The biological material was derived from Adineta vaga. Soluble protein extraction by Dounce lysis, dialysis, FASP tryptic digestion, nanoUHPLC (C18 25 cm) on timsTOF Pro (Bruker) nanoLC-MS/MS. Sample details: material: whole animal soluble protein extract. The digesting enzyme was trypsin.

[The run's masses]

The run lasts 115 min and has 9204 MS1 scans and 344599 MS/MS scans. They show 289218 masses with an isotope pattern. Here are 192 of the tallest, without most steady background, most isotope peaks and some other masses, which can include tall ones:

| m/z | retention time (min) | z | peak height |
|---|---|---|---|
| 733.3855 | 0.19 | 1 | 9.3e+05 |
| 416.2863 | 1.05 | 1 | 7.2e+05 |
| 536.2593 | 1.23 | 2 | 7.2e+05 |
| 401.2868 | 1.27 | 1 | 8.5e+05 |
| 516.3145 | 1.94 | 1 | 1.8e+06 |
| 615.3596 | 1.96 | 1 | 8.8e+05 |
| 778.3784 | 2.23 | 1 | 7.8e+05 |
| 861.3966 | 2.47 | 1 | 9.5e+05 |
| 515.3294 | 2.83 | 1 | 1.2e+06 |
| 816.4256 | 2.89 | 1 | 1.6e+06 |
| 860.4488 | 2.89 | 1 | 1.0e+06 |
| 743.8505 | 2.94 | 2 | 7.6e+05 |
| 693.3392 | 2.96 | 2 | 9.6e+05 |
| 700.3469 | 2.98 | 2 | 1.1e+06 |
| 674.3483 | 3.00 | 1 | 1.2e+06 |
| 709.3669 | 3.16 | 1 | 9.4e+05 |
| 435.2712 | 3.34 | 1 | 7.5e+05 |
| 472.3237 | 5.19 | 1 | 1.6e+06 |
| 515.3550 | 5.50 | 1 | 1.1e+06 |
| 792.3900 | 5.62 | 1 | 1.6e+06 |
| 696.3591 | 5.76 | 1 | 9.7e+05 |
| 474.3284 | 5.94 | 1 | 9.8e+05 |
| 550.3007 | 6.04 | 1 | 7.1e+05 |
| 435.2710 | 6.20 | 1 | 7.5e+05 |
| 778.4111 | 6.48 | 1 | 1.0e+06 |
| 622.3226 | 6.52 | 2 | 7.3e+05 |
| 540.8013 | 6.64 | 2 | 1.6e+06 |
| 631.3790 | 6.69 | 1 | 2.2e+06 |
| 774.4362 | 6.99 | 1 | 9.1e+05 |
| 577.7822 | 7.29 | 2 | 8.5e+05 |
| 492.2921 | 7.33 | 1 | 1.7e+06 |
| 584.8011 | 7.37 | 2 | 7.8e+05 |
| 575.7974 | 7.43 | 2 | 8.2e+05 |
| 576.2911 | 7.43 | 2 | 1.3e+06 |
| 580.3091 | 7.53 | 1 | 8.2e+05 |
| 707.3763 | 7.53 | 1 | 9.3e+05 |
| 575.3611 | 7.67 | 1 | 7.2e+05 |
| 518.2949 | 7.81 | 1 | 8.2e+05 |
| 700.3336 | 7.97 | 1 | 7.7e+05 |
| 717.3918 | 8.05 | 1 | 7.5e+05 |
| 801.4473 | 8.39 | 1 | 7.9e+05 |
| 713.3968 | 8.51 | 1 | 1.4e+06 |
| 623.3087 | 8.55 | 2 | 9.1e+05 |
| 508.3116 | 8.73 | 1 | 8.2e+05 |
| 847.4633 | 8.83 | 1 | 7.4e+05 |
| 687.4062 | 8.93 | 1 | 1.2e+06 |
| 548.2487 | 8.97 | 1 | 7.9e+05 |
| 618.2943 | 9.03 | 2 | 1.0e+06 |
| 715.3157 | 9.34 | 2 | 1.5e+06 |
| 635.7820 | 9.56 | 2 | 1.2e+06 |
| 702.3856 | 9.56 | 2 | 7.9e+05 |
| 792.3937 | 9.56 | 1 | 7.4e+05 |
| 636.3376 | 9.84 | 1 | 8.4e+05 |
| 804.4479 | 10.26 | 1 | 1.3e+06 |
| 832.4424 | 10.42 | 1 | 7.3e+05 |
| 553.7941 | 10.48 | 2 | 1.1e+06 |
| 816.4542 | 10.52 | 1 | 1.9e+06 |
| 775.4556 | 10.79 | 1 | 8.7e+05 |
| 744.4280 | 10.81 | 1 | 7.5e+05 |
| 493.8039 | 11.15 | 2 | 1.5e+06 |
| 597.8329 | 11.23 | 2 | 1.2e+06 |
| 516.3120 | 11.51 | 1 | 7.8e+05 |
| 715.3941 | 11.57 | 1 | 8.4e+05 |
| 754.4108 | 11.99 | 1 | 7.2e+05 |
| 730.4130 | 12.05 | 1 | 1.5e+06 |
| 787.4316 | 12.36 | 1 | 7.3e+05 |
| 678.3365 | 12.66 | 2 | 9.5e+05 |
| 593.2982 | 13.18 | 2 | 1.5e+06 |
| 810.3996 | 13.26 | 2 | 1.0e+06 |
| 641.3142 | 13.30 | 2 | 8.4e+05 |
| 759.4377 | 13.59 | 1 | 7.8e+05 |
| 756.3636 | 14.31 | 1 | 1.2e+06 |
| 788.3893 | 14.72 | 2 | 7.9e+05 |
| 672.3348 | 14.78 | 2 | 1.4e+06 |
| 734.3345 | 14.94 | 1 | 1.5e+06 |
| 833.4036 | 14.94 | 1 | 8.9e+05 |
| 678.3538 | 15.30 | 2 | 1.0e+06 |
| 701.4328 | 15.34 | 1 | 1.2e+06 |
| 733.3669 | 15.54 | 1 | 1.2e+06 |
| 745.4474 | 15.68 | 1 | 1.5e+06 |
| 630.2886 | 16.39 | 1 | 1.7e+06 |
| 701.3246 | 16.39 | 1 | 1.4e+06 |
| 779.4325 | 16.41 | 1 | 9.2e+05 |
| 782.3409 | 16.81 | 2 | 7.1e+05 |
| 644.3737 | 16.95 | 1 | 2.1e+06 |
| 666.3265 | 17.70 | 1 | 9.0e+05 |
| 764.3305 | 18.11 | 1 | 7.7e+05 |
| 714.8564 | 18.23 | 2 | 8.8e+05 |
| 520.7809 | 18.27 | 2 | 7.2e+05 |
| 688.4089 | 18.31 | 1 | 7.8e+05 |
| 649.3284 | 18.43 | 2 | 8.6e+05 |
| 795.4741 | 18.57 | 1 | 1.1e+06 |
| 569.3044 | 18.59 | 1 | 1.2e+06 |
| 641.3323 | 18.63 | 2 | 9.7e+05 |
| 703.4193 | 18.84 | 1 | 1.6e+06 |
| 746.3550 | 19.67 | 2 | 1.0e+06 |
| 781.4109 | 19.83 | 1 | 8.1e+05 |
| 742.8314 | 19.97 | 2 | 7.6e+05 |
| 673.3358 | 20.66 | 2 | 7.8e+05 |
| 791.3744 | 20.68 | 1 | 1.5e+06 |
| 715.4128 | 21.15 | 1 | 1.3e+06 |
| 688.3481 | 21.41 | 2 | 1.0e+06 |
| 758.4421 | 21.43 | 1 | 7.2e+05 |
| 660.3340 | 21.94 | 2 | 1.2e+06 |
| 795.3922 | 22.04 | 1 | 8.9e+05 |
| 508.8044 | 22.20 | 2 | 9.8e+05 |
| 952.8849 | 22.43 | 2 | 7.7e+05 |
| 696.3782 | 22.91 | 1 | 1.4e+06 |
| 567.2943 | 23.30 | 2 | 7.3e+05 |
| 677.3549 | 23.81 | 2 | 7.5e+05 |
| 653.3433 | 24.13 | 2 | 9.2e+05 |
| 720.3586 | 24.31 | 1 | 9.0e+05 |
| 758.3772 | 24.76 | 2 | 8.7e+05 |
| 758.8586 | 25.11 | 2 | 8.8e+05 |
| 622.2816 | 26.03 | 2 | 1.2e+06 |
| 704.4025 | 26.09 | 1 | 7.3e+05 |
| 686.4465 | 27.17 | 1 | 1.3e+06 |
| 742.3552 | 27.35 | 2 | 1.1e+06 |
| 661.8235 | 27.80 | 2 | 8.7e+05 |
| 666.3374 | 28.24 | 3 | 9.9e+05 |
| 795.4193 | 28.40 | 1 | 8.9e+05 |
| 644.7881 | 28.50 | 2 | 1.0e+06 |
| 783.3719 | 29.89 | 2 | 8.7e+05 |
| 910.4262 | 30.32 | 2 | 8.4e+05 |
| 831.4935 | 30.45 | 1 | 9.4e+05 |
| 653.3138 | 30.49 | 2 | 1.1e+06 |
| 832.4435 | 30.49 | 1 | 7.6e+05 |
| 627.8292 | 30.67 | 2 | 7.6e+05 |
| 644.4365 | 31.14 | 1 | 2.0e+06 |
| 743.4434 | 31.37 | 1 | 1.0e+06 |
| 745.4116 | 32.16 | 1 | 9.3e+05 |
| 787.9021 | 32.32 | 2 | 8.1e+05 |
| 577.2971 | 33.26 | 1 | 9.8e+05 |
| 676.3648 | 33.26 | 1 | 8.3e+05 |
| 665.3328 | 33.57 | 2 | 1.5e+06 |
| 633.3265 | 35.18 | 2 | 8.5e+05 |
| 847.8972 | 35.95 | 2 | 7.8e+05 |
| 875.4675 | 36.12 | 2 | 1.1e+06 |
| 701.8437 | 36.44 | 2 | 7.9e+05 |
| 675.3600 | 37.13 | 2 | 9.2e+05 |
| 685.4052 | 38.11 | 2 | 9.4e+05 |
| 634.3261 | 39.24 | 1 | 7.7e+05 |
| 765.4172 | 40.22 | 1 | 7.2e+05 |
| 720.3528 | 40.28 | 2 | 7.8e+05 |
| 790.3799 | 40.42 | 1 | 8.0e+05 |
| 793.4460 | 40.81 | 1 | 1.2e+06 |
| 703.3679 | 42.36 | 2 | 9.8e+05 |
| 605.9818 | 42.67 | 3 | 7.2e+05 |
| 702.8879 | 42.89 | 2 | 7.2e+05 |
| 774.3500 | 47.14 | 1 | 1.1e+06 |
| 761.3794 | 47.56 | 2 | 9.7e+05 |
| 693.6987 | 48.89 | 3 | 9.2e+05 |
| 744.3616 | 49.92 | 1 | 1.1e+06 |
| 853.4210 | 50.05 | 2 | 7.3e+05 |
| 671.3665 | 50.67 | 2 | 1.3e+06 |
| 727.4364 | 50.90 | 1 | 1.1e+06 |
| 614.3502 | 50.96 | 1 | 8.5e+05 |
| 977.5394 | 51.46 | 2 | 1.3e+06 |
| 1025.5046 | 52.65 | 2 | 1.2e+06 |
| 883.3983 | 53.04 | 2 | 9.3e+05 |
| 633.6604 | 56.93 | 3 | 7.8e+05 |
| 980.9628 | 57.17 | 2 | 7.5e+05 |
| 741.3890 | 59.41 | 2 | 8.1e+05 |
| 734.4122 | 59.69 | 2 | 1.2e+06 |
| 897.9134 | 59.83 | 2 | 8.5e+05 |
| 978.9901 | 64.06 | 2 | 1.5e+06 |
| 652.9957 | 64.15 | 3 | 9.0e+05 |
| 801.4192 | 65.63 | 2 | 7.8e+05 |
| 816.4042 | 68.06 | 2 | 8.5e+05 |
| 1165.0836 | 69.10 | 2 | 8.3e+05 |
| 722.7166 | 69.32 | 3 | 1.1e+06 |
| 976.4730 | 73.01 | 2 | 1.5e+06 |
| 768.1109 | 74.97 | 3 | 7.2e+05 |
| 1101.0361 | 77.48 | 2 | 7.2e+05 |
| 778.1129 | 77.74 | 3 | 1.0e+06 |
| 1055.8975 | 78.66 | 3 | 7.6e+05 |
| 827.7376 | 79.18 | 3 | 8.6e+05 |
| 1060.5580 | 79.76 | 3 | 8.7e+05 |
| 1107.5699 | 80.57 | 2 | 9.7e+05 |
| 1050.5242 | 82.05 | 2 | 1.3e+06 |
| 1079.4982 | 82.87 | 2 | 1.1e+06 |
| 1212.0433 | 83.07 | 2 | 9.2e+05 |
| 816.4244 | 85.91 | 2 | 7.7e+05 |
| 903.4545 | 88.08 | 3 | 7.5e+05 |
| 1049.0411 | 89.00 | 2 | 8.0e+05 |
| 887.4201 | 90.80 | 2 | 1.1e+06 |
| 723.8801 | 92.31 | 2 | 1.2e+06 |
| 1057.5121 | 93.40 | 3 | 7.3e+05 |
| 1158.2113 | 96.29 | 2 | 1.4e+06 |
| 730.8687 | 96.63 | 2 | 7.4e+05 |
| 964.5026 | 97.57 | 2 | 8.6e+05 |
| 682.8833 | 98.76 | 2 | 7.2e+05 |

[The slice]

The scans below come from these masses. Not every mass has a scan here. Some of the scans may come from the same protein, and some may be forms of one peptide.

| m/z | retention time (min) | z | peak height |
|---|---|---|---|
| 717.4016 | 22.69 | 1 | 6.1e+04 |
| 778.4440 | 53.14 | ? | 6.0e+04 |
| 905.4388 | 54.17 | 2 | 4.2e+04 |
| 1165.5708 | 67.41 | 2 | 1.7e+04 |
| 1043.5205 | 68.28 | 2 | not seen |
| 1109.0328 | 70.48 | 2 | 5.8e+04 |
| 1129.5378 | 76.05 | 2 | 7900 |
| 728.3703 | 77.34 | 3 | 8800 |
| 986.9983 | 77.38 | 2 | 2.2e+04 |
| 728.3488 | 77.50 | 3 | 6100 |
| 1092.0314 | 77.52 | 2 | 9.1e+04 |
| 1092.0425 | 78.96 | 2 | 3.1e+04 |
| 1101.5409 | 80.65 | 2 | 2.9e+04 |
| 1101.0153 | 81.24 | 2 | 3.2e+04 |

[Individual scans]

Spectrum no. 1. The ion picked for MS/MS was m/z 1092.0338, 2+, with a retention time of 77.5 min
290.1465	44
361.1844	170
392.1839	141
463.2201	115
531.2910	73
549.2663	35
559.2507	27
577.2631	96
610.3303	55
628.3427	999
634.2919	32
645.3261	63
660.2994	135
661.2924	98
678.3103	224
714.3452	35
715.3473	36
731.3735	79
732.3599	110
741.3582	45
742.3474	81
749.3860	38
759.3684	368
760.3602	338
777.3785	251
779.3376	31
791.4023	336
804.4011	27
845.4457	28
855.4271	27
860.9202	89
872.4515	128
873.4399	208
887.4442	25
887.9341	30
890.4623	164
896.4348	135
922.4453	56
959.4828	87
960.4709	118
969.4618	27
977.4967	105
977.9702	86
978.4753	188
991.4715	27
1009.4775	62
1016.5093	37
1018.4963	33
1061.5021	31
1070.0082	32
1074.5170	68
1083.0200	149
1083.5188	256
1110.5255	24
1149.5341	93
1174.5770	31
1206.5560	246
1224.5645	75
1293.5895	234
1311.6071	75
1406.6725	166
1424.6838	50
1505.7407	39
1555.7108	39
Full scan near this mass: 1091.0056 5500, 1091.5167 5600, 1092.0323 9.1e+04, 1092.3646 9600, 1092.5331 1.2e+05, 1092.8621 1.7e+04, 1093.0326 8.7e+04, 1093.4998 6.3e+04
Peptide candidates: {"DLYANTVLSGGT(-18.01)SMYPGIADR": 0.70, "DLYANTVLSGGTS(-18.01)MYPGIADR": 0.05}
Localization is not certain.
Source protein: Actin (EDS130_LOCUS10977, A0A814A413, Adineta ricciae), if the peptide is right
What each peak is under the best match:
m/z 290.1465: y(2)
m/z 361.1844: y(3)
m/z 392.1839: b(3)
m/z 463.2201: b(4)
m/z 531.2910: y(5)
m/z 549.2663: a(5)
m/z 559.2507: b(5)-H2O
m/z 577.2631: b(5)
m/z 610.3303: y(6)-H2O
m/z 628.3427: y(6)
m/z 660.2994: b(6)-H2O
m/z 678.3103: b(6)
m/z 749.3860: a(7)
m/z 759.3684: b(7)-H2O
m/z 760.3602: b(7)-NH3
m/z 777.3785: b(7)
m/z 791.4023: y(7)
m/z 860.9202: y(17)++
m/z 872.4515: b(8)-H2O
m/z 873.4399: b(8)-NH3
m/z 887.9341: y(18)-NH3++
m/z 890.4623: b(8)
m/z 896.4348: y(18)++
m/z 922.4453: y(8)
m/z 959.4828: b(9)-H2O
m/z 960.4709: b(9)-NH3
m/z 969.4618: y(19)-NH3++
m/z 977.4967: b(9)
m/z 977.9702: y(19)++
m/z 978.4753: y(19)++ isotope
m/z 991.4715: y(9)-H2O
m/z 1009.4775: y(9)
m/z 1016.5093: b(10)-H2O
m/z 1074.5170: b(11)-NH3
m/z 1083.0200: parent-H2O++
m/z 1083.5188: parent-NH3++
m/z 1149.5341: y(11)
m/z 1174.5770: b(12)
m/z 1206.5560: y(12)
m/z 1293.5895: y(13)
m/z 1406.6725: y(14)
m/z 1505.7407: y(15)
m/z 1555.7108: b(15)

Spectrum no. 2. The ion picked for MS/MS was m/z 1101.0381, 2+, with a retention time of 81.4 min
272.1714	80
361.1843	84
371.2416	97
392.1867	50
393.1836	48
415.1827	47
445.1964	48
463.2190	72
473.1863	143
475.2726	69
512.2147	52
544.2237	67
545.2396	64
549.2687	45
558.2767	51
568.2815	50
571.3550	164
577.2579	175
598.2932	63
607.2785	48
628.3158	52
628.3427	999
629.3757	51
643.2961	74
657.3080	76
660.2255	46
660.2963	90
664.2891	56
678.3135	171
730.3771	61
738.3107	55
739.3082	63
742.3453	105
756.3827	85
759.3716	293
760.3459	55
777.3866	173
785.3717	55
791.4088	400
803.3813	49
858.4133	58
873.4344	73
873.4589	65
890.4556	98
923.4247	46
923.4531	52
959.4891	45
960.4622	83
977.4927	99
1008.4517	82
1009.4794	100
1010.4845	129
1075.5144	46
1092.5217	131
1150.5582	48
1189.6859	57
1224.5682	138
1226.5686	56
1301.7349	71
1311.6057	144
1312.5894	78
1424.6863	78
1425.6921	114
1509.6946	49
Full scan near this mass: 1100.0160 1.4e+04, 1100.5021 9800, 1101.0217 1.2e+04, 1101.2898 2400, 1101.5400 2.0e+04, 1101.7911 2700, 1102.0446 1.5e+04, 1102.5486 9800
Peptide candidates: {"DLYANTVLSGGTSMYPGIADR": 0.99}
Source protein: Actin (EDS130_LOCUS10977, A0A814A413, Adineta ricciae)
What each peak is:
m/z 361.1843: y(3)
m/z 392.1867: b(3)
m/z 463.2190: b(4)
m/z 549.2687: a(5)
m/z 577.2579: b(5)
m/z 628.3427: y(6)
m/z 660.2963: b(6)-H2O
m/z 678.3135: b(6)
m/z 759.3716: b(7)-H2O
m/z 760.3459: b(7)-NH3
m/z 777.3866: b(7)
m/z 791.4088: y(7)
m/z 873.4344: b(8)-NH3
m/z 890.4556: b(8)
m/z 959.4891: b(9)-H2O
m/z 960.4622: b(9)-NH3
m/z 977.4927: b(9)
m/z 1009.4794: y(9)
m/z 1092.5217: parent-NH3++
m/z 1224.5682: y(12)
m/z 1311.6057: y(13)
m/z 1424.6863: y(14)
m/z 1425.6921: y(14) isotope

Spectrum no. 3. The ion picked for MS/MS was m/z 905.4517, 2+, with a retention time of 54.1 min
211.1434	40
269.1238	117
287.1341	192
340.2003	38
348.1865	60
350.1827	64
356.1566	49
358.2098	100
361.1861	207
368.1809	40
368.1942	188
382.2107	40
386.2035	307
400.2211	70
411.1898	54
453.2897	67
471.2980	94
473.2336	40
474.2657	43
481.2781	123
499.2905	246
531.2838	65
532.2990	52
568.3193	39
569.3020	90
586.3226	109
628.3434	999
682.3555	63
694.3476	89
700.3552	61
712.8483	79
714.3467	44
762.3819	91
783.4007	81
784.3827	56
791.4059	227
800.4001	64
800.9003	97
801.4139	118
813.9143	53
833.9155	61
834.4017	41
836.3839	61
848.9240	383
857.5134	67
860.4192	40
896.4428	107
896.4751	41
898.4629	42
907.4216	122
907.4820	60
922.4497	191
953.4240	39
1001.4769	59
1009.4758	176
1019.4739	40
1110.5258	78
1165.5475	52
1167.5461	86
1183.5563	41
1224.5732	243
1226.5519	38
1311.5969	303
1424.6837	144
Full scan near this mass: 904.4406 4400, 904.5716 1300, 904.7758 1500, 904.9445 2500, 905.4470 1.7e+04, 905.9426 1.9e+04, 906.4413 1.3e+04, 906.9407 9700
Compared with scan 2, this peptide measures about 391.17 Da lighter. The peaks in common include that scan's y(3), y(6), y(7), y(9), y(12), y(13) and y(14). Moved by the same mass: that scan's b(6) to 287.1341 (b(3) here), b(7) to 386.2035 (b(4) here), b(8) to 499.2905 (b(5) here), b(9) to 586.3226 (b(6) here).
Peptide candidates: {"ANTVLSGGTSMYPGIADR": 0.99}
Source protein: Actin (EDS130_LOCUS10977, A0A814A413, Adineta ricciae)
What each peak is:
m/z 269.1238: b(3)-H2O
m/z 287.1341: b(3)
m/z 358.2098: a(4)
m/z 361.1861: y(3)
m/z 368.1942: b(4)-H2O
m/z 386.2035: b(4)
m/z 474.2657: y(4)
m/z 481.2781: b(5)-H2O
m/z 499.2905: b(5)
m/z 531.2838: y(5)
m/z 568.3193: b(6)-H2O
m/z 569.3020: b(6)-NH3
m/z 586.3226: b(6)
m/z 628.3434: y(6)
m/z 682.3555: b(8)-H2O
m/z 700.3552: b(8)
m/z 712.8483: y(14)++
m/z 762.3819: y(15)++
m/z 783.4007: b(9)-H2O
m/z 784.3827: b(9)-NH3
m/z 791.4059: y(7)
m/z 801.4139: b(9)
m/z 896.4428: parent-H2O++
m/z 922.4497: y(8)
m/z 1001.4769: b(11)-H2O
m/z 1009.4758: y(9)
m/z 1019.4739: b(11)
m/z 1110.5258: y(10)
m/z 1167.5461: y(11)
m/z 1224.5732: y(12)
m/z 1311.5969: y(13)
m/z 1424.6837: y(14)

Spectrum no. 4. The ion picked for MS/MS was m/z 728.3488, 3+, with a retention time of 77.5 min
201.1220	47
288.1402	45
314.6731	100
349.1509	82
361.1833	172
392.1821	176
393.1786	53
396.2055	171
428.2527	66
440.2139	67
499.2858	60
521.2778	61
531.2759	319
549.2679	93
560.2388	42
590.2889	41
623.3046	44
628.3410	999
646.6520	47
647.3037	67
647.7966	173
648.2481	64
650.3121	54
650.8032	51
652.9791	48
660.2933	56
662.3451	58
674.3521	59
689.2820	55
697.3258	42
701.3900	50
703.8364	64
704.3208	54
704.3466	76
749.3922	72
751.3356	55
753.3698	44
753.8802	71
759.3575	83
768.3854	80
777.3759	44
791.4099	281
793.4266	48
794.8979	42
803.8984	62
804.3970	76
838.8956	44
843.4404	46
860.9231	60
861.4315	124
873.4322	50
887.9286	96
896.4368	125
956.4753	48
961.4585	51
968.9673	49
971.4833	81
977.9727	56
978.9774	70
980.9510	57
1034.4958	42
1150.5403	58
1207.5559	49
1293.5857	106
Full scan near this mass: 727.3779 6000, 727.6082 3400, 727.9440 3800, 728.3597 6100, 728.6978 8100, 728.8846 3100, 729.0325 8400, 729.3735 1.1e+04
Peptide candidates: {"DLYANTVLSGGT(-18.01)SMYPGIADR": 0.35, "DLYANTVLS(-18.01)GGTSMYPGIADR": 0.30, "DLYANTVLSGGTS(-18.01)MYPGIADR": 0.25}
Localization is not certain.
Source protein: Actin (EDS130_LOCUS10977, A0A814A413, Adineta ricciae)
What each peak is under the best match:
m/z 201.1220: a(2)
m/z 314.6731: y(6)++
m/z 349.1509: internal YAN
m/z 361.1833: y(3)
m/z 392.1821: b(3)
m/z 396.2055: y(7)++
m/z 428.2527: internal NTVL
m/z 560.2388: b(5)-NH3
m/z 628.3410: y(6)
m/z 647.3037: y(13)++
m/z 660.2933: b(6)-H2O
m/z 703.8364: y(14)++
m/z 753.3698: y(15)++
m/z 759.3575: b(7)-H2O
m/z 777.3759: b(7)
m/z 791.4099: y(7)
m/z 794.8979: y(16)-H2O++
m/z 803.8984: y(16)++
m/z 804.3970: y(16)++ isotope
m/z 860.9231: y(17)++
m/z 873.4322: b(8)-NH3
m/z 887.9286: y(18)-NH3++
m/z 896.4368: y(18)++
m/z 968.9673: y(19)-H2O++
m/z 977.9727: y(19)++
m/z 1293.5857: y(13)

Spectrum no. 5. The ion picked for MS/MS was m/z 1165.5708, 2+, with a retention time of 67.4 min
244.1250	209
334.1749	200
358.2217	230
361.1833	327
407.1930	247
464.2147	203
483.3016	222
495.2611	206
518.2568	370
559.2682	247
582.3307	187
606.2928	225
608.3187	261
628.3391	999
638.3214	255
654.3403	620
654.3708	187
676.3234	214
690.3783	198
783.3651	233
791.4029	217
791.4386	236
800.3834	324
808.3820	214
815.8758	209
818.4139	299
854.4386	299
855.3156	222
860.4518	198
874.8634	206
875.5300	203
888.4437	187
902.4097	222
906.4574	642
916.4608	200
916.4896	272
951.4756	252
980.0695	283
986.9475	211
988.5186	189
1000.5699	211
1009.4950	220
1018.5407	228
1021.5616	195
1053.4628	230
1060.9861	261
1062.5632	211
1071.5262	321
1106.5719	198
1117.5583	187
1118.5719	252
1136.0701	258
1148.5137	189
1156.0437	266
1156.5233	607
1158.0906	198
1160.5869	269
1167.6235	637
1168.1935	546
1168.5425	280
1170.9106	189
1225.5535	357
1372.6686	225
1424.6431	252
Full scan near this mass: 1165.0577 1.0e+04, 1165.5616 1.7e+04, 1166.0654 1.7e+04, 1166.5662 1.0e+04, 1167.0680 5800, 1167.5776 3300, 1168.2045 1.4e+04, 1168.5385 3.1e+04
Against scan 2, the neutral mass is about 129.07 Da heavier. Recurring here: scan 2's y(3), y(6) and y(7). Shifted by that mass: scan 2's b(7) to 906.4574 (b(8) here), b(9) to 1106.5719 (b(10) here).
Peptide candidates: {"KDLYAN(+0.98)TVLSGGTSMYPGIADR": 0.55}
Source protein: Actin (EDS130_LOCUS10977, A0A814A413, Adineta ricciae), if the peptide is right
What each peak is:
m/z 244.1250: b(2)
m/z 361.1833: y(3)
m/z 628.3391: y(6)
m/z 791.4029: y(7)
m/z 888.4437: b(8)-H2O
m/z 906.4574: b(8)
m/z 1106.5719: b(10)

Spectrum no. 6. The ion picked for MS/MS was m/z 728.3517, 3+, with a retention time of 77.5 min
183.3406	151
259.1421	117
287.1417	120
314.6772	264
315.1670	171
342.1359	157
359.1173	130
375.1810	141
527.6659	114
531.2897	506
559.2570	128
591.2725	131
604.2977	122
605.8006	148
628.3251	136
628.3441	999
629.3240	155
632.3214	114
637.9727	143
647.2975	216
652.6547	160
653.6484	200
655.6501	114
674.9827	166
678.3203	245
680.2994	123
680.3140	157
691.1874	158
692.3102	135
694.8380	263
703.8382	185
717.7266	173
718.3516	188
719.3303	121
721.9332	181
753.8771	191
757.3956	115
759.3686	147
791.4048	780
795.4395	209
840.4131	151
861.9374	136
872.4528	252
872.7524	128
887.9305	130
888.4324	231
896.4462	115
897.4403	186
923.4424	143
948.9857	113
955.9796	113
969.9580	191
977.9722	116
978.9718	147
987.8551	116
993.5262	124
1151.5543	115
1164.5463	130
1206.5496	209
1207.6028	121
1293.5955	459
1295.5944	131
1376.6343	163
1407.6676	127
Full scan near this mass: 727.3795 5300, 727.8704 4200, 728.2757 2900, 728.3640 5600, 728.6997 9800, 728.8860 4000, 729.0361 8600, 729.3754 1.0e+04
Peptide candidates: {"DLYANTVLSGGT(-18.01)SMYPGIADR": 0.20, "DLYANTVLSGGTS(-18.01)MYPGIADR": 0.15}
Localization is not certain.
Source protein: Actin (EDS130_LOCUS10977, A0A814A413, Adineta ricciae), if the peptide is right
What each peak is under the best match:
m/z 314.6772: y(6)++
m/z 315.1670: internal NTV
m/z 531.2897: y(5)
m/z 559.2570: b(5)-H2O
m/z 628.3441: y(6)
m/z 647.2975: y(13)++
m/z 678.3203: b(6)
m/z 694.8380: y(14)-H2O++
m/z 703.8382: y(14)++
m/z 759.3686: b(7)-H2O
m/z 791.4048: y(7)
m/z 872.4528: b(8)-H2O
m/z 887.9305: y(18)-NH3++
m/z 888.4324: y(18)-NH3++ isotope
m/z 896.4462: y(18)++
m/z 977.9722: y(19)++
m/z 1206.5496: y(12)
m/z 1293.5955: y(13)

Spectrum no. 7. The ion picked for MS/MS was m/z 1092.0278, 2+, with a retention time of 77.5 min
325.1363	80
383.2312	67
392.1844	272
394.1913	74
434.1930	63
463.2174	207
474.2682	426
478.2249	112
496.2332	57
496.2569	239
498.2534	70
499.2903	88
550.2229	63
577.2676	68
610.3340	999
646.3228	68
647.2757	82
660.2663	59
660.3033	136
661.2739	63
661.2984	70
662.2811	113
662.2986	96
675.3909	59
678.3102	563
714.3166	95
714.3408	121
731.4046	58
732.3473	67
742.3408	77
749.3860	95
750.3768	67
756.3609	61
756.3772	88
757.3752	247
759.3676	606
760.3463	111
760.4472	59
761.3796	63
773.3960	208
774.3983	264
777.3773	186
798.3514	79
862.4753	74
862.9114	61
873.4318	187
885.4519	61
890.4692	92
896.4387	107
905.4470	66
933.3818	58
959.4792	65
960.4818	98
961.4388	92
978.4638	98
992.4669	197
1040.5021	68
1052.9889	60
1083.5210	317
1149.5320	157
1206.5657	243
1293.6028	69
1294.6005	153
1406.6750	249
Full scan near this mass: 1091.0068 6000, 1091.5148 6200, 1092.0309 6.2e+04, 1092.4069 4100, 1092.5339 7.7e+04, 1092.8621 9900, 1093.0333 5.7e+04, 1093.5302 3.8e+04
Compared with scan 2, this peptide measures about 18.02 Da lighter. Recurring here: scan 2's b(3), b(4), b(5), b(6), b(7) and b(8). Moved by the same mass: scan 2's y(6) to 610.3340, y(7) to 773.3960, y(12) to 1206.5657, y(13) to 1293.6028, y(14) to 1406.6750.
Peptide candidates: {"DLYANTVLSGGTSMYPGIAD(-18.01)R": 0.80}
Source protein: Actin (EDS130_LOCUS10977, A0A814A413, Adineta ricciae), if the peptide is right
What each peak is:
m/z 392.1844: b(3)
m/z 463.2174: b(4)
m/z 496.2569: y(5)-NH3
m/z 577.2676: b(5)
m/z 610.3340: y(6)
m/z 660.3033: b(6)-H2O
m/z 661.2739: b(6)-NH3
m/z 678.3102: b(6)
m/z 749.3860: a(7)
m/z 756.3609: y(7)-NH3
m/z 759.3676: b(7)-H2O
m/z 760.3463: b(7)-NH3
m/z 773.3960: y(7)
m/z 777.3773: b(7)
m/z 873.4318: b(8)-NH3
m/z 890.4692: b(8)
m/z 896.4387: y(18)++
m/z 959.4792: b(9)-H2O
m/z 960.4818: b(9)-NH3
m/z 1083.5210: parent-NH3++
m/z 1149.5320: y(11)
m/z 1206.5657: y(12)
m/z 1293.6028: y(13)
m/z 1406.6750: y(14)

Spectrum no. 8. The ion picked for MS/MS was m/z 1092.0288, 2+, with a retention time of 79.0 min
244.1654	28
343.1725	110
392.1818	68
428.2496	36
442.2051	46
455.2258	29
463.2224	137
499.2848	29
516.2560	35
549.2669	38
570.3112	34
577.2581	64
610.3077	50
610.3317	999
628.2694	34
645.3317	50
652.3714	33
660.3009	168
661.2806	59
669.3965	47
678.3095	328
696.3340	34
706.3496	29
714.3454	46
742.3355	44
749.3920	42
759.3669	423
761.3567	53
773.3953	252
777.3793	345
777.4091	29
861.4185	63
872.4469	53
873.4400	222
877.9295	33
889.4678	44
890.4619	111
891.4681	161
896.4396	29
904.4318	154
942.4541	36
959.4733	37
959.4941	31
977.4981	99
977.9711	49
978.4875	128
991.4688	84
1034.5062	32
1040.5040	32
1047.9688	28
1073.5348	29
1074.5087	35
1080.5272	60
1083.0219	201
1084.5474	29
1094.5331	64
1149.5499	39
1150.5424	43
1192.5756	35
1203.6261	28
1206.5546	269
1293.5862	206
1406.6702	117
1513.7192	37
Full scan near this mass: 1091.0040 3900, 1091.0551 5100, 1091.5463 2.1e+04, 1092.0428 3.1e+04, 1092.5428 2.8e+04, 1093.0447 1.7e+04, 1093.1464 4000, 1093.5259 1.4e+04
Compared with scan 2, the neutral mass is about 18.02 Da lighter. Shared peaks include that scan's b(3), b(4), b(5), b(6), b(7), b(8) and b(9). Moved by the same mass: scan 2's y(3) to 343.1725, y(6) to 610.3317, y(7) to 773.3953, y(9) to 991.4688, y(12) to 1206.5546.
Peptide candidates: {"DLYANTVLSGGTSMYPGIAD(-18.01)R": 0.85}
Source protein: Actin (EDS130_LOCUS10977, A0A814A413, Adineta ricciae)
What each peak is:
m/z 343.1725: y(3)
m/z 392.1818: b(3)
m/z 428.2496: internal NTVL
m/z 463.2224: b(4)
m/z 549.2669: a(5)
m/z 577.2581: b(5)
m/z 610.3317: y(6)
m/z 660.3009: b(6)-H2O
m/z 661.2806: b(6)-NH3
m/z 678.3095: b(6)
m/z 759.3669: b(7)-H2O
m/z 773.3953: y(7)
m/z 777.3793: b(7)
m/z 872.4469: b(8)-H2O
m/z 873.4400: b(8)-NH3
m/z 890.4619: b(8)
m/z 896.4396: y(18)++
m/z 904.4318: y(8)
m/z 959.4733: b(9)-H2O
m/z 977.4981: b(9)
m/z 977.9711: y(19)++
m/z 991.4688: y(9)
m/z 1034.5062: b(10)
m/z 1073.5348: b(11)-H2O
m/z 1074.5087: b(11)-NH3
m/z 1083.0219: parent-H2O++
m/z 1149.5499: y(11)
m/z 1192.5756: b(12)
m/z 1206.5546: y(12)
m/z 1293.5862: y(13)
m/z 1406.6702: y(14)

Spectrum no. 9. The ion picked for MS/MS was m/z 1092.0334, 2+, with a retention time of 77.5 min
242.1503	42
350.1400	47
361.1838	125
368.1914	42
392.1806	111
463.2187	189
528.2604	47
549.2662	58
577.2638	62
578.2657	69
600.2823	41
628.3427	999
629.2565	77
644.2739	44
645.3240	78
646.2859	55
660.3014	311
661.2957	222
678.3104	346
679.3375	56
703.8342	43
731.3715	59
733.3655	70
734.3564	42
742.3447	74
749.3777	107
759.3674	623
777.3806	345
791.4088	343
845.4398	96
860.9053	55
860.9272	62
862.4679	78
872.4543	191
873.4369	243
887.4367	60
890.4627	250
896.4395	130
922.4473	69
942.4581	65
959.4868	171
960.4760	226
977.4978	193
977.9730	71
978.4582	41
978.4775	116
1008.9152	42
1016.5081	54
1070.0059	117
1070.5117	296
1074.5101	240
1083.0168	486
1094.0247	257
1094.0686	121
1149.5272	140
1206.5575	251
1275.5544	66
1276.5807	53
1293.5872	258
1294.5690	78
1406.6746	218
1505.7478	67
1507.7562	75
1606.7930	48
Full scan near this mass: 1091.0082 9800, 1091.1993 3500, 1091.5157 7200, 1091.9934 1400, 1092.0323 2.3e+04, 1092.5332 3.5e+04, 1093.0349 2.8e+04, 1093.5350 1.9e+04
The same precursor as scan 8. A modification may sit on another residue here, which would move the fragments between the two sites. Shared peaks include that scan's b(8), b(9), y(11), y(12), y(13), y(14), y(18)++ and y(19)++.
Peptide candidates: {"DLYANTVLSGGT(-18.01)SMYPGIADR": 0.50, "DLYANTVLSGGTS(-18.01)MYPGIADR": 0.40}
Localization is not certain.
Source protein: Actin (EDS130_LOCUS10977, A0A814A413, Adineta ricciae)
What each peak is under the best match:
m/z 242.1503: internal GIA
m/z 361.1838: y(3)
m/z 392.1806: b(3)
m/z 463.2187: b(4)
m/z 549.2662: a(5)
m/z 577.2638: b(5)
m/z 628.3427: y(6)
m/z 660.3014: b(6)-H2O
m/z 678.3104: b(6)
m/z 703.8342: y(14)++
m/z 759.3674: b(7)-H2O
m/z 777.3806: b(7)
m/z 791.4088: y(7)
m/z 860.9272: y(17)++
m/z 862.4679: a(8)
m/z 872.4543: b(8)-H2O
m/z 873.4369: b(8)-NH3
m/z 887.4367: y(18)-H2O++
m/z 890.4627: b(8)
m/z 896.4395: y(18)++
m/z 922.4473: y(8)
m/z 959.4868: b(9)-H2O
m/z 960.4760: b(9)-NH3
m/z 977.4978: b(9)
m/z 977.9730: y(19)++
m/z 978.4775: y(19)++ isotope
m/z 1016.5081: b(10)-H2O
m/z 1074.5101: b(11)-NH3
m/z 1083.0168: parent-H2O++
m/z 1149.5272: y(11)
m/z 1206.5575: y(12)
m/z 1293.5872: y(13)
m/z 1406.6746: y(14)
m/z 1505.7478: y(15)
m/z 1606.7930: y(16)

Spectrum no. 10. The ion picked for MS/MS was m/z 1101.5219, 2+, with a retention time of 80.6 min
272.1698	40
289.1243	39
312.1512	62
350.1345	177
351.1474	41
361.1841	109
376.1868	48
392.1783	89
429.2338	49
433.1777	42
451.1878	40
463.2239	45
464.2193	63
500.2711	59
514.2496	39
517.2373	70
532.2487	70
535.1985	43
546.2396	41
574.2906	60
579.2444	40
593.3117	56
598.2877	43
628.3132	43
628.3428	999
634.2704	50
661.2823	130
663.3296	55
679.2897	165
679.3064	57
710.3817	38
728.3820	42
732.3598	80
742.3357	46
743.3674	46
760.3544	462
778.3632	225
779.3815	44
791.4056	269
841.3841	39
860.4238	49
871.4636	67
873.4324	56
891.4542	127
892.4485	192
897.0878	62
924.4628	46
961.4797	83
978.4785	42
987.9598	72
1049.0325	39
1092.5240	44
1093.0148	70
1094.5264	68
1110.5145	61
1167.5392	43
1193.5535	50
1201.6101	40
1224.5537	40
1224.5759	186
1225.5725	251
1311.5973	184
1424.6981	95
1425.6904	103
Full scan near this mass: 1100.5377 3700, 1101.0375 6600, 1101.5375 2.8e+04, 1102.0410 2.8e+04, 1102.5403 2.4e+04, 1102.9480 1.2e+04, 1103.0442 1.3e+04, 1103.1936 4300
Relative to scan 2, this peptide measures about 0.97 Da heavier. Shared peaks include scan 2's b(3), b(4), y(3), y(6), y(7), y(12), y(13) and y(14). Shifted by that mass: scan 2's b(6) to 679.2897, b(7) to 778.3632, b(9) to 978.4785.
Peptide candidates: {"DLYAN(+0.98)TVLSGGTSMYPGIADR": 0.98}
Source protein: Actin (EDS130_LOCUS10977, A0A814A413, Adineta ricciae)
What each peak is:
m/z 350.1345: internal YAN(+0.98)
m/z 361.1841: y(3)
m/z 392.1783: b(3)
m/z 429.2338: internal N(+0.98)TVL
m/z 463.2239: b(4)
m/z 628.3428: y(6)
m/z 661.2823: b(6)-H2O
m/z 679.2897: b(6)
m/z 760.3544: b(7)-H2O
m/z 778.3632: b(7)
m/z 791.4056: y(7)
m/z 873.4324: b(8)-H2O
m/z 891.4542: b(8)
m/z 978.4785: b(9)
m/z 1092.5240: b(11)
m/z 1093.0148: parent-NH3++
m/z 1110.5145: y(10)
m/z 1167.5392: y(11)
m/z 1193.5535: b(12)
m/z 1224.5759: y(12)
m/z 1225.5725: y(12) isotope
m/z 1311.5973: y(13)
m/z 1424.6981: y(14)
m/z 1425.6904: y(14) isotope

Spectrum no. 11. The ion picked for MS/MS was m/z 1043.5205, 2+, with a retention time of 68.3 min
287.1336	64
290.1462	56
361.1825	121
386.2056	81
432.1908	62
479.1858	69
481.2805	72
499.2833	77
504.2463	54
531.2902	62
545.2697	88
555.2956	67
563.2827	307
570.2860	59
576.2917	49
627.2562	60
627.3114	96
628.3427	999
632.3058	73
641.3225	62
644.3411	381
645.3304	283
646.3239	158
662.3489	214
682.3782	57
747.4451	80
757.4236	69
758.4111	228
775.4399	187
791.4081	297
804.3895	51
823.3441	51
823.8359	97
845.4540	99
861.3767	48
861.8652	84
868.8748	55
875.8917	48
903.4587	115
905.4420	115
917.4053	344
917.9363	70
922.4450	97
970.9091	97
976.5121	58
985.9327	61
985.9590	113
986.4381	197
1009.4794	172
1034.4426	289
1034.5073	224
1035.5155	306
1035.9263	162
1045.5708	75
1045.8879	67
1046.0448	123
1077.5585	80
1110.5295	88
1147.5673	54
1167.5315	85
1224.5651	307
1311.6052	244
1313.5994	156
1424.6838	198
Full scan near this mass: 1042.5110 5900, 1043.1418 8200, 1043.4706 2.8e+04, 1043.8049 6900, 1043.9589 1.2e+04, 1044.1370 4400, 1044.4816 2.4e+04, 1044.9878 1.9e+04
Relative to scan 2, this peptide measures about 115.04 Da lighter. Shared peaks include scan 2's y(3), y(6), y(7), y(9), y(12), y(13) and y(14). Moved by the same mass: that scan's b(6) to 563.2827 (b(5) here), b(7) to 662.3489 (b(6) here).
Peptide candidates: {"LYANTVLSGGTSMYPGIADR": 0.99}
Source protein: Actin (EDS130_LOCUS10977, A0A814A413, Adineta ricciae)
What each peak is:
m/z 287.1336: internal ANT
m/z 290.1462: y(2)
m/z 361.1825: y(3)
m/z 386.2056: internal ANTV
m/z 531.2902: y(5)
m/z 545.2697: b(5)-H2O
m/z 563.2827: b(5)
m/z 628.3427: y(6)
m/z 644.3411: b(6)-H2O
m/z 645.3304: b(6)-NH3
m/z 662.3489: b(6)
m/z 747.4451: a(7)
m/z 757.4236: b(7)-H2O
m/z 758.4111: b(7)-NH3
m/z 775.4399: b(7)
m/z 791.4081: y(7)
m/z 804.3895: y(16)-NH3++
m/z 845.4540: b(8)-NH3
m/z 905.4420: y(18)++
m/z 922.4450: y(8)
m/z 976.5121: b(10)
m/z 1009.4794: y(9)
m/z 1034.5073: parent-H2O++
m/z 1077.5585: b(11)
m/z 1110.5295: y(10)
m/z 1147.5673: b(12)-NH3
m/z 1167.5315: y(11)
m/z 1224.5651: y(12)
m/z 1311.6052: y(13)
m/z 1424.6838: y(14)

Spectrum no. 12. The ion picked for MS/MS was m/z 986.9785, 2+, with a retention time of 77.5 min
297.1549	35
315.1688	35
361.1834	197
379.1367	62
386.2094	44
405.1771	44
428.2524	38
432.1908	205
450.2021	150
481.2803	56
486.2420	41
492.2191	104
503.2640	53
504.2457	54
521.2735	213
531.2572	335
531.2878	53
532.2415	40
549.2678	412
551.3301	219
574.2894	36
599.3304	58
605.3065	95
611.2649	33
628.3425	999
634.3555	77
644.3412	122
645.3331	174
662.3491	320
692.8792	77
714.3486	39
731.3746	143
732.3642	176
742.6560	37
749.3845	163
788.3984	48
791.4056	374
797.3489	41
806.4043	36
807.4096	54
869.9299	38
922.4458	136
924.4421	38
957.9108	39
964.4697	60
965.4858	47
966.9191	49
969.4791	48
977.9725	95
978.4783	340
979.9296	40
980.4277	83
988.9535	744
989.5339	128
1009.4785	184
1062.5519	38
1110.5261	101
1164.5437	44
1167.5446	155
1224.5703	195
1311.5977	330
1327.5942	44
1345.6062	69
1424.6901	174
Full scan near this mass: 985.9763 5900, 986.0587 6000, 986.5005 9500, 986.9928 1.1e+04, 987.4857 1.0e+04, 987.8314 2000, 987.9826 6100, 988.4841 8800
Compared with scan 11, this peptide measures about 113.08 Da lighter. Shared peaks include scan 11's y(7), y(8), y(9), y(10), y(11), y(12), y(13) and y(14). Shifted by that mass: scan 11's b(5) to 450.2021 (b(4) here), b(6) to 549.2678 (b(5) here), b(7) to 662.3491 (b(6) here), b(11) to 964.4697 (b(10) here).
Peptide candidates: {"YANTVLSGGTSMYPGIADR": 0.99}
Source protein: Actin (EDS130_LOCUS10977, A0A814A413, Adineta ricciae)
What each peak is:
m/z 297.1549: internal NTV-H2O
m/z 315.1688: internal NTV
m/z 361.1834: y(3)
m/z 428.2524: internal NTVL
m/z 432.1908: b(4)-H2O
m/z 450.2021: b(4)
m/z 521.2735: a(5)
m/z 531.2572: b(5)-H2O
m/z 531.2878: y(5)
m/z 532.2415: b(5)-NH3
m/z 549.2678: b(5)
m/z 628.3425: y(6)
m/z 634.3555: a(6)
m/z 644.3412: b(6)-H2O
m/z 662.3491: b(6)
m/z 731.3746: b(7)-H2O
m/z 732.3642: b(7)-NH3
m/z 749.3845: b(7)
m/z 788.3984: b(8)-H2O
m/z 791.4056: y(7)
m/z 806.4043: b(8)
m/z 869.9299: y(17)++
m/z 922.4458: y(8)
m/z 964.4697: b(10)
m/z 977.9725: parent-H2O++
m/z 1009.4785: y(9)
m/z 1110.5261: y(10)
m/z 1164.5437: b(12)-H2O
m/z 1167.5446: y(11)
m/z 1224.5703: y(12)
m/z 1311.5977: y(13)
m/z 1327.5942: b(13)-H2O
m/z 1345.6062: b(13)
m/z 1424.6901: y(14)

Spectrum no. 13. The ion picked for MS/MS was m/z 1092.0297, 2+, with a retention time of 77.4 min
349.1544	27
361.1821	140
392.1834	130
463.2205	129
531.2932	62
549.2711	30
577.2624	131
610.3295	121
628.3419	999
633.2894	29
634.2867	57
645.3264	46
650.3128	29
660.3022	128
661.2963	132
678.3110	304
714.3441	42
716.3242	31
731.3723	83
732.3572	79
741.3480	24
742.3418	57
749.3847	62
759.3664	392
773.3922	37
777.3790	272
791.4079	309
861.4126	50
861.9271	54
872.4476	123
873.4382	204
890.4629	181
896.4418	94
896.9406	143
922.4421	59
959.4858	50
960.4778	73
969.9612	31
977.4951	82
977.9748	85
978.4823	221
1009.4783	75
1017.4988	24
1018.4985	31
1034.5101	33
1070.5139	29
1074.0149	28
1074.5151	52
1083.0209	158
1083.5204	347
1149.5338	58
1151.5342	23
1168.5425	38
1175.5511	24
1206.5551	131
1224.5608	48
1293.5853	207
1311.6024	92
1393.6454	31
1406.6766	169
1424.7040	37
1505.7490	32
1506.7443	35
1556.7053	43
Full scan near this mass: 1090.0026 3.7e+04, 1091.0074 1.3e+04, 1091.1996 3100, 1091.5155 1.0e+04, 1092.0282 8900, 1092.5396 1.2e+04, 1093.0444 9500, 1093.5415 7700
The same precursor as scan 8, but 2 min earlier. A modification may sit on another residue here, which would move the fragments between the two sites. Shared peaks include scan 8's b(9), b(10), y(11), y(12), y(13), y(14), y(18)++ and y(19)++.
Peptide candidates: {"DLYANTVLSGGT(-18.01)SMYPGIADR": 0.85}
Source protein: Actin (EDS130_LOCUS10977, A0A814A413, Adineta ricciae)
What each peak is:
m/z 361.1821: y(3)
m/z 392.1834: b(3)
m/z 463.2205: b(4)
m/z 531.2932: y(5)
m/z 549.2711: a(5)
m/z 577.2624: b(5)
m/z 610.3295: y(6)-H2O
m/z 628.3419: y(6)
m/z 650.3128: a(6)
m/z 660.3022: b(6)-H2O
m/z 678.3110: b(6)
m/z 749.3847: a(7)
m/z 759.3664: b(7)-H2O
m/z 773.3922: y(7)-H2O
m/z 777.3790: b(7)
m/z 791.4079: y(7)
m/z 872.4476: b(8)-H2O
m/z 873.4382: b(8)-NH3
m/z 890.4629: b(8)
m/z 896.4418: y(18)++
m/z 896.9406: y(18)++ isotope
m/z 922.4421: y(8)
m/z 959.4858: b(9)-H2O
m/z 960.4778: b(9)-NH3
m/z 977.4951: b(9)
m/z 977.9748: y(19)++
m/z 1009.4783: y(9)
m/z 1017.4988: b(10)-NH3
m/z 1034.5101: b(10)
m/z 1074.5151: b(11)-NH3
m/z 1083.0209: parent-H2O++
m/z 1083.5204: parent-NH3++
m/z 1149.5338: y(11)
m/z 1206.5551: y(12)
m/z 1293.5853: y(13)
m/z 1406.6766: y(14)
m/z 1505.7490: y(15)
m/z 1506.7443: y(15) isotope

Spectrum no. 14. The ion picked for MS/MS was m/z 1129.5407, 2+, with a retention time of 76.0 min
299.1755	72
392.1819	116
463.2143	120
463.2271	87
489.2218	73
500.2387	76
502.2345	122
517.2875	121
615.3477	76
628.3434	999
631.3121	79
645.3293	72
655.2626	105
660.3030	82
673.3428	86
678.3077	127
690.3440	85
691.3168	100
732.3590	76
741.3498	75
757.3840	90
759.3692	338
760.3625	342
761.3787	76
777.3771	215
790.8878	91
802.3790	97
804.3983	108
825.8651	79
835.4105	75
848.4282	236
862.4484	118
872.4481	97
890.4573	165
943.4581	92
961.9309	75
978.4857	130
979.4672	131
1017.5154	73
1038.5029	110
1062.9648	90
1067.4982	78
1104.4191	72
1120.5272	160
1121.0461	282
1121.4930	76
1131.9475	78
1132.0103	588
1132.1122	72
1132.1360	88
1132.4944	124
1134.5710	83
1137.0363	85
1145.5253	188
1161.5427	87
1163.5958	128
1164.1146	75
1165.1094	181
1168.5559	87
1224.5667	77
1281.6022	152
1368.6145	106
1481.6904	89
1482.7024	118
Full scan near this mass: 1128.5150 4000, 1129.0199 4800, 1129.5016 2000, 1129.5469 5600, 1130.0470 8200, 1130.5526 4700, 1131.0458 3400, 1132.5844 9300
Peptide candidates: no reliable match

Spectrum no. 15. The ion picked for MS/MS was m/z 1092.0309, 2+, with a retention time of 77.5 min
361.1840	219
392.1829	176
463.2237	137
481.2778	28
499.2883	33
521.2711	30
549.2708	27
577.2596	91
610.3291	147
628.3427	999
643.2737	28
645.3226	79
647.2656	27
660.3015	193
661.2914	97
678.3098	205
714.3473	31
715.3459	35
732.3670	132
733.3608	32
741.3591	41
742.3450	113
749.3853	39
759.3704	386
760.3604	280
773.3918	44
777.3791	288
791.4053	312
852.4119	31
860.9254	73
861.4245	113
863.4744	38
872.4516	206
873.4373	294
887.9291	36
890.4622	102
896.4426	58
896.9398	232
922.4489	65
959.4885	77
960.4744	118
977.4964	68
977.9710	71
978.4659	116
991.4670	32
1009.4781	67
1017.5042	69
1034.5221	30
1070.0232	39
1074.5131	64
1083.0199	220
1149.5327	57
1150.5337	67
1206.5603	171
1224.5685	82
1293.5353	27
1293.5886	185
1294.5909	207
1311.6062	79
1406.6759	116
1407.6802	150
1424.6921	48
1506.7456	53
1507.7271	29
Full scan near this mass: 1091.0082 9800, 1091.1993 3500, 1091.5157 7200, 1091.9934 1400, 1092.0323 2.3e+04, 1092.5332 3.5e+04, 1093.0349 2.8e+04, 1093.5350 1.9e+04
Same precursor as scan 13 and at about the same time. Recurring here: that scan's y(8), y(9), y(11), y(12), y(13), y(14), y(18)++ and y(19)++.
Peptide candidates: {"DLYANTVLSGGT(-18.01)SMYPGIADR": 0.85, "DLYANTVLSGGTS(-18.01)MYPGIADR": 0.05}
Localization is not certain.
Source protein: Actin (EDS130_LOCUS10977, A0A814A413, Adineta ricciae)
What each peak is under the best match:
m/z 361.1840: y(3)
m/z 392.1829: b(3)
m/z 463.2237: b(4)
m/z 549.2708: a(5)
m/z 577.2596: b(5)
m/z 610.3291: y(6)-H2O
m/z 628.3427: y(6)
m/z 660.3015: b(6)-H2O
m/z 678.3098: b(6)
m/z 749.3853: a(7)
m/z 759.3704: b(7)-H2O
m/z 760.3604: b(7)-NH3
m/z 773.3918: y(7)-H2O
m/z 777.3791: b(7)
m/z 791.4053: y(7)
m/z 852.4119: y(17)-NH3++
m/z 860.9254: y(17)++
m/z 861.4245: y(17)++ isotope
m/z 872.4516: b(8)-H2O
m/z 873.4373: b(8)-NH3
m/z 887.9291: y(18)-NH3++
m/z 890.4622: b(8)
m/z 896.4426: y(18)++
m/z 922.4489: y(8)
m/z 959.4885: b(9)-H2O
m/z 960.4744: b(9)-NH3
m/z 977.4964: b(9)
m/z 977.9710: y(19)++
m/z 978.4659: y(19)++ isotope
m/z 991.4670: y(9)-H2O
m/z 1009.4781: y(9)
m/z 1034.5221: b(10)
m/z 1074.5131: b(11)-NH3
m/z 1083.0199: parent-H2O++
m/z 1149.5327: y(11)
m/z 1150.5337: y(11) isotope
m/z 1206.5603: y(12)
m/z 1293.5886: y(13)
m/z 1294.5909: y(13) isotope
m/z 1406.6759: y(14)
m/z 1407.6802: y(14) isotope

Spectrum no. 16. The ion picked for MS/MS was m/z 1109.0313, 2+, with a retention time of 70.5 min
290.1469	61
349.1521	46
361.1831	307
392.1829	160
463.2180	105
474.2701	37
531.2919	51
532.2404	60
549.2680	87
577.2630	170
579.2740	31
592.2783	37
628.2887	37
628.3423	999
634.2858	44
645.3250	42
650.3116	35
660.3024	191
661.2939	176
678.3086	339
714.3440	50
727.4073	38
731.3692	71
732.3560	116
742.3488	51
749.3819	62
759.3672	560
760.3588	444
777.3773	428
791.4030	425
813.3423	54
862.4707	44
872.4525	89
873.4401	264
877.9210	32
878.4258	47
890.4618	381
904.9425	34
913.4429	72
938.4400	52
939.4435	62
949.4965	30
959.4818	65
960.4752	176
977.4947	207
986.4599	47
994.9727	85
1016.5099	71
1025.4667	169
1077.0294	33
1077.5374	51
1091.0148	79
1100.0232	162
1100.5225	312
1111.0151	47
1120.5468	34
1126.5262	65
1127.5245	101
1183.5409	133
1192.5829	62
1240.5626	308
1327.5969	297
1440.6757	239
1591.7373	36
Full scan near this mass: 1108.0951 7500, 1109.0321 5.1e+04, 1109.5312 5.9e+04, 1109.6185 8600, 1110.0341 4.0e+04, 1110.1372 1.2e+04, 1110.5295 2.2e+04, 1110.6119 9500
Against scan 2, the neutral mass is about 15.99 Da heavier. Shared peaks include scan 2's b(5), b(6), b(7), b(8), b(9), y(3), y(6) and y(7). Shifted by that mass: that scan's y(9) to 1025.4667, y(12) to 1240.5626, y(13) to 1327.5969, y(14) to 1440.6757.
Peptide candidates: {"DLYANTVLSGGTSM(+15.99)YPGIADR": 0.99}
Source protein: Actin (EDS130_LOCUS10977, A0A814A413, Adineta ricciae)
What each peak is:
m/z 290.1469: y(2)
m/z 349.1521: internal YAN
m/z 361.1831: y(3)
m/z 392.1829: b(3)
m/z 463.2180: b(4)
m/z 474.2701: y(4)
m/z 531.2919: y(5)
m/z 549.2680: a(5)
m/z 577.2630: b(5)
m/z 592.2783: y(11)++
m/z 628.3423: y(6)
m/z 650.3116: a(6)
m/z 660.3024: b(6)-H2O
m/z 678.3086: b(6)
m/z 749.3819: a(7)
m/z 759.3672: b(7)-H2O
m/z 760.3588: b(7)-NH3
m/z 777.3773: b(7)
m/z 791.4030: y(7)
m/z 862.4707: a(8)
m/z 872.4525: b(8)-H2O
m/z 873.4401: b(8)-NH3
m/z 877.9210: y(17)++
m/z 878.4258: y(17)++ isotope
m/z 890.4618: b(8)
m/z 913.4429: y(18)++
m/z 938.4400: y(8)
m/z 949.4965: a(9)
m/z 959.4818: b(9)-H2O
m/z 960.4752: b(9)-NH3
m/z 977.4947: b(9)
m/z 986.4599: y(19)-NH3++
m/z 994.9727: y(19)++
m/z 1016.5099: b(10)-H2O
m/z 1025.4667: y(9)
m/z 1077.0294: parent-CH4SO++
m/z 1077.5374: parent-CH4SO++ isotope
m/z 1100.0232: parent-H2O++
m/z 1100.5225: parent-NH3++
m/z 1126.5262: y(10)
m/z 1183.5409: y(11)
m/z 1192.5829: b(12)
m/z 1240.5626: y(12)
m/z 1327.5969: y(13)
m/z 1440.6757: y(14)

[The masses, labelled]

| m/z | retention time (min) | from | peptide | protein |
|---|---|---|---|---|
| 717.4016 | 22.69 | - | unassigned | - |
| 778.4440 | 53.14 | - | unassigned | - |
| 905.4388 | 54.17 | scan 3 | ANTVLSGGTSMYPGIADR | Actin (A0A814A413) |
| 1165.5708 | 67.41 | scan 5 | KDLYAN(+0.98)TVLSGGTSMYPGIADR (uncertain) | Actin (A0A814A413), if the peptide is right |
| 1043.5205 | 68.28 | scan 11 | LYANTVLSGGTSMYPGIADR | Actin (A0A814A413) |
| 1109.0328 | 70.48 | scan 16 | DLYANTVLSGGTSM(+15.99)YPGIADR | Actin (A0A814A413) |
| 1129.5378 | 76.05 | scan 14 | unassigned | - |
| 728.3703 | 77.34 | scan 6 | DLYANTVLSGGT(-18.01)SMYPGIADR (only a guess) | Actin (A0A814A413), if the peptide is right |
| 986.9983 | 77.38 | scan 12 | YANTVLSGGTSMYPGIADR | Actin (A0A814A413) |
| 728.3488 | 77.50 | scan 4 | DLYANTVLSGGT(-18.01)SMYPGIADR (site uncertain) | Actin (A0A814A413) |
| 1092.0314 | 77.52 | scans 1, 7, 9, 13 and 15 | DLYANTVLSGGT(-18.01)SMYPGIADR | Actin (A0A814A413) |
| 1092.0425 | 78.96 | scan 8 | DLYANTVLSGGTSMYPGIAD(-18.01)R | Actin (A0A814A413) |
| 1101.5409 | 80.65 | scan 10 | DLYAN(+0.98)TVLSGGTSMYPGIADR | Actin (A0A814A413) |
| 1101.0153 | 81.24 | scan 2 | DLYANTVLSGGTSMYPGIADR | Actin (A0A814A413) |

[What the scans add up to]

- Scans 2, 3, 4, 8, 9, 10, 11, 12, 13, 15 and 16: 4 peptides of Actin (EDS130_LOCUS10977, A0A814A413, Adineta ricciae). These scans cover residues 293-313 of its 376 residues. Scans 1, 5, 6 and 7 may belong here too.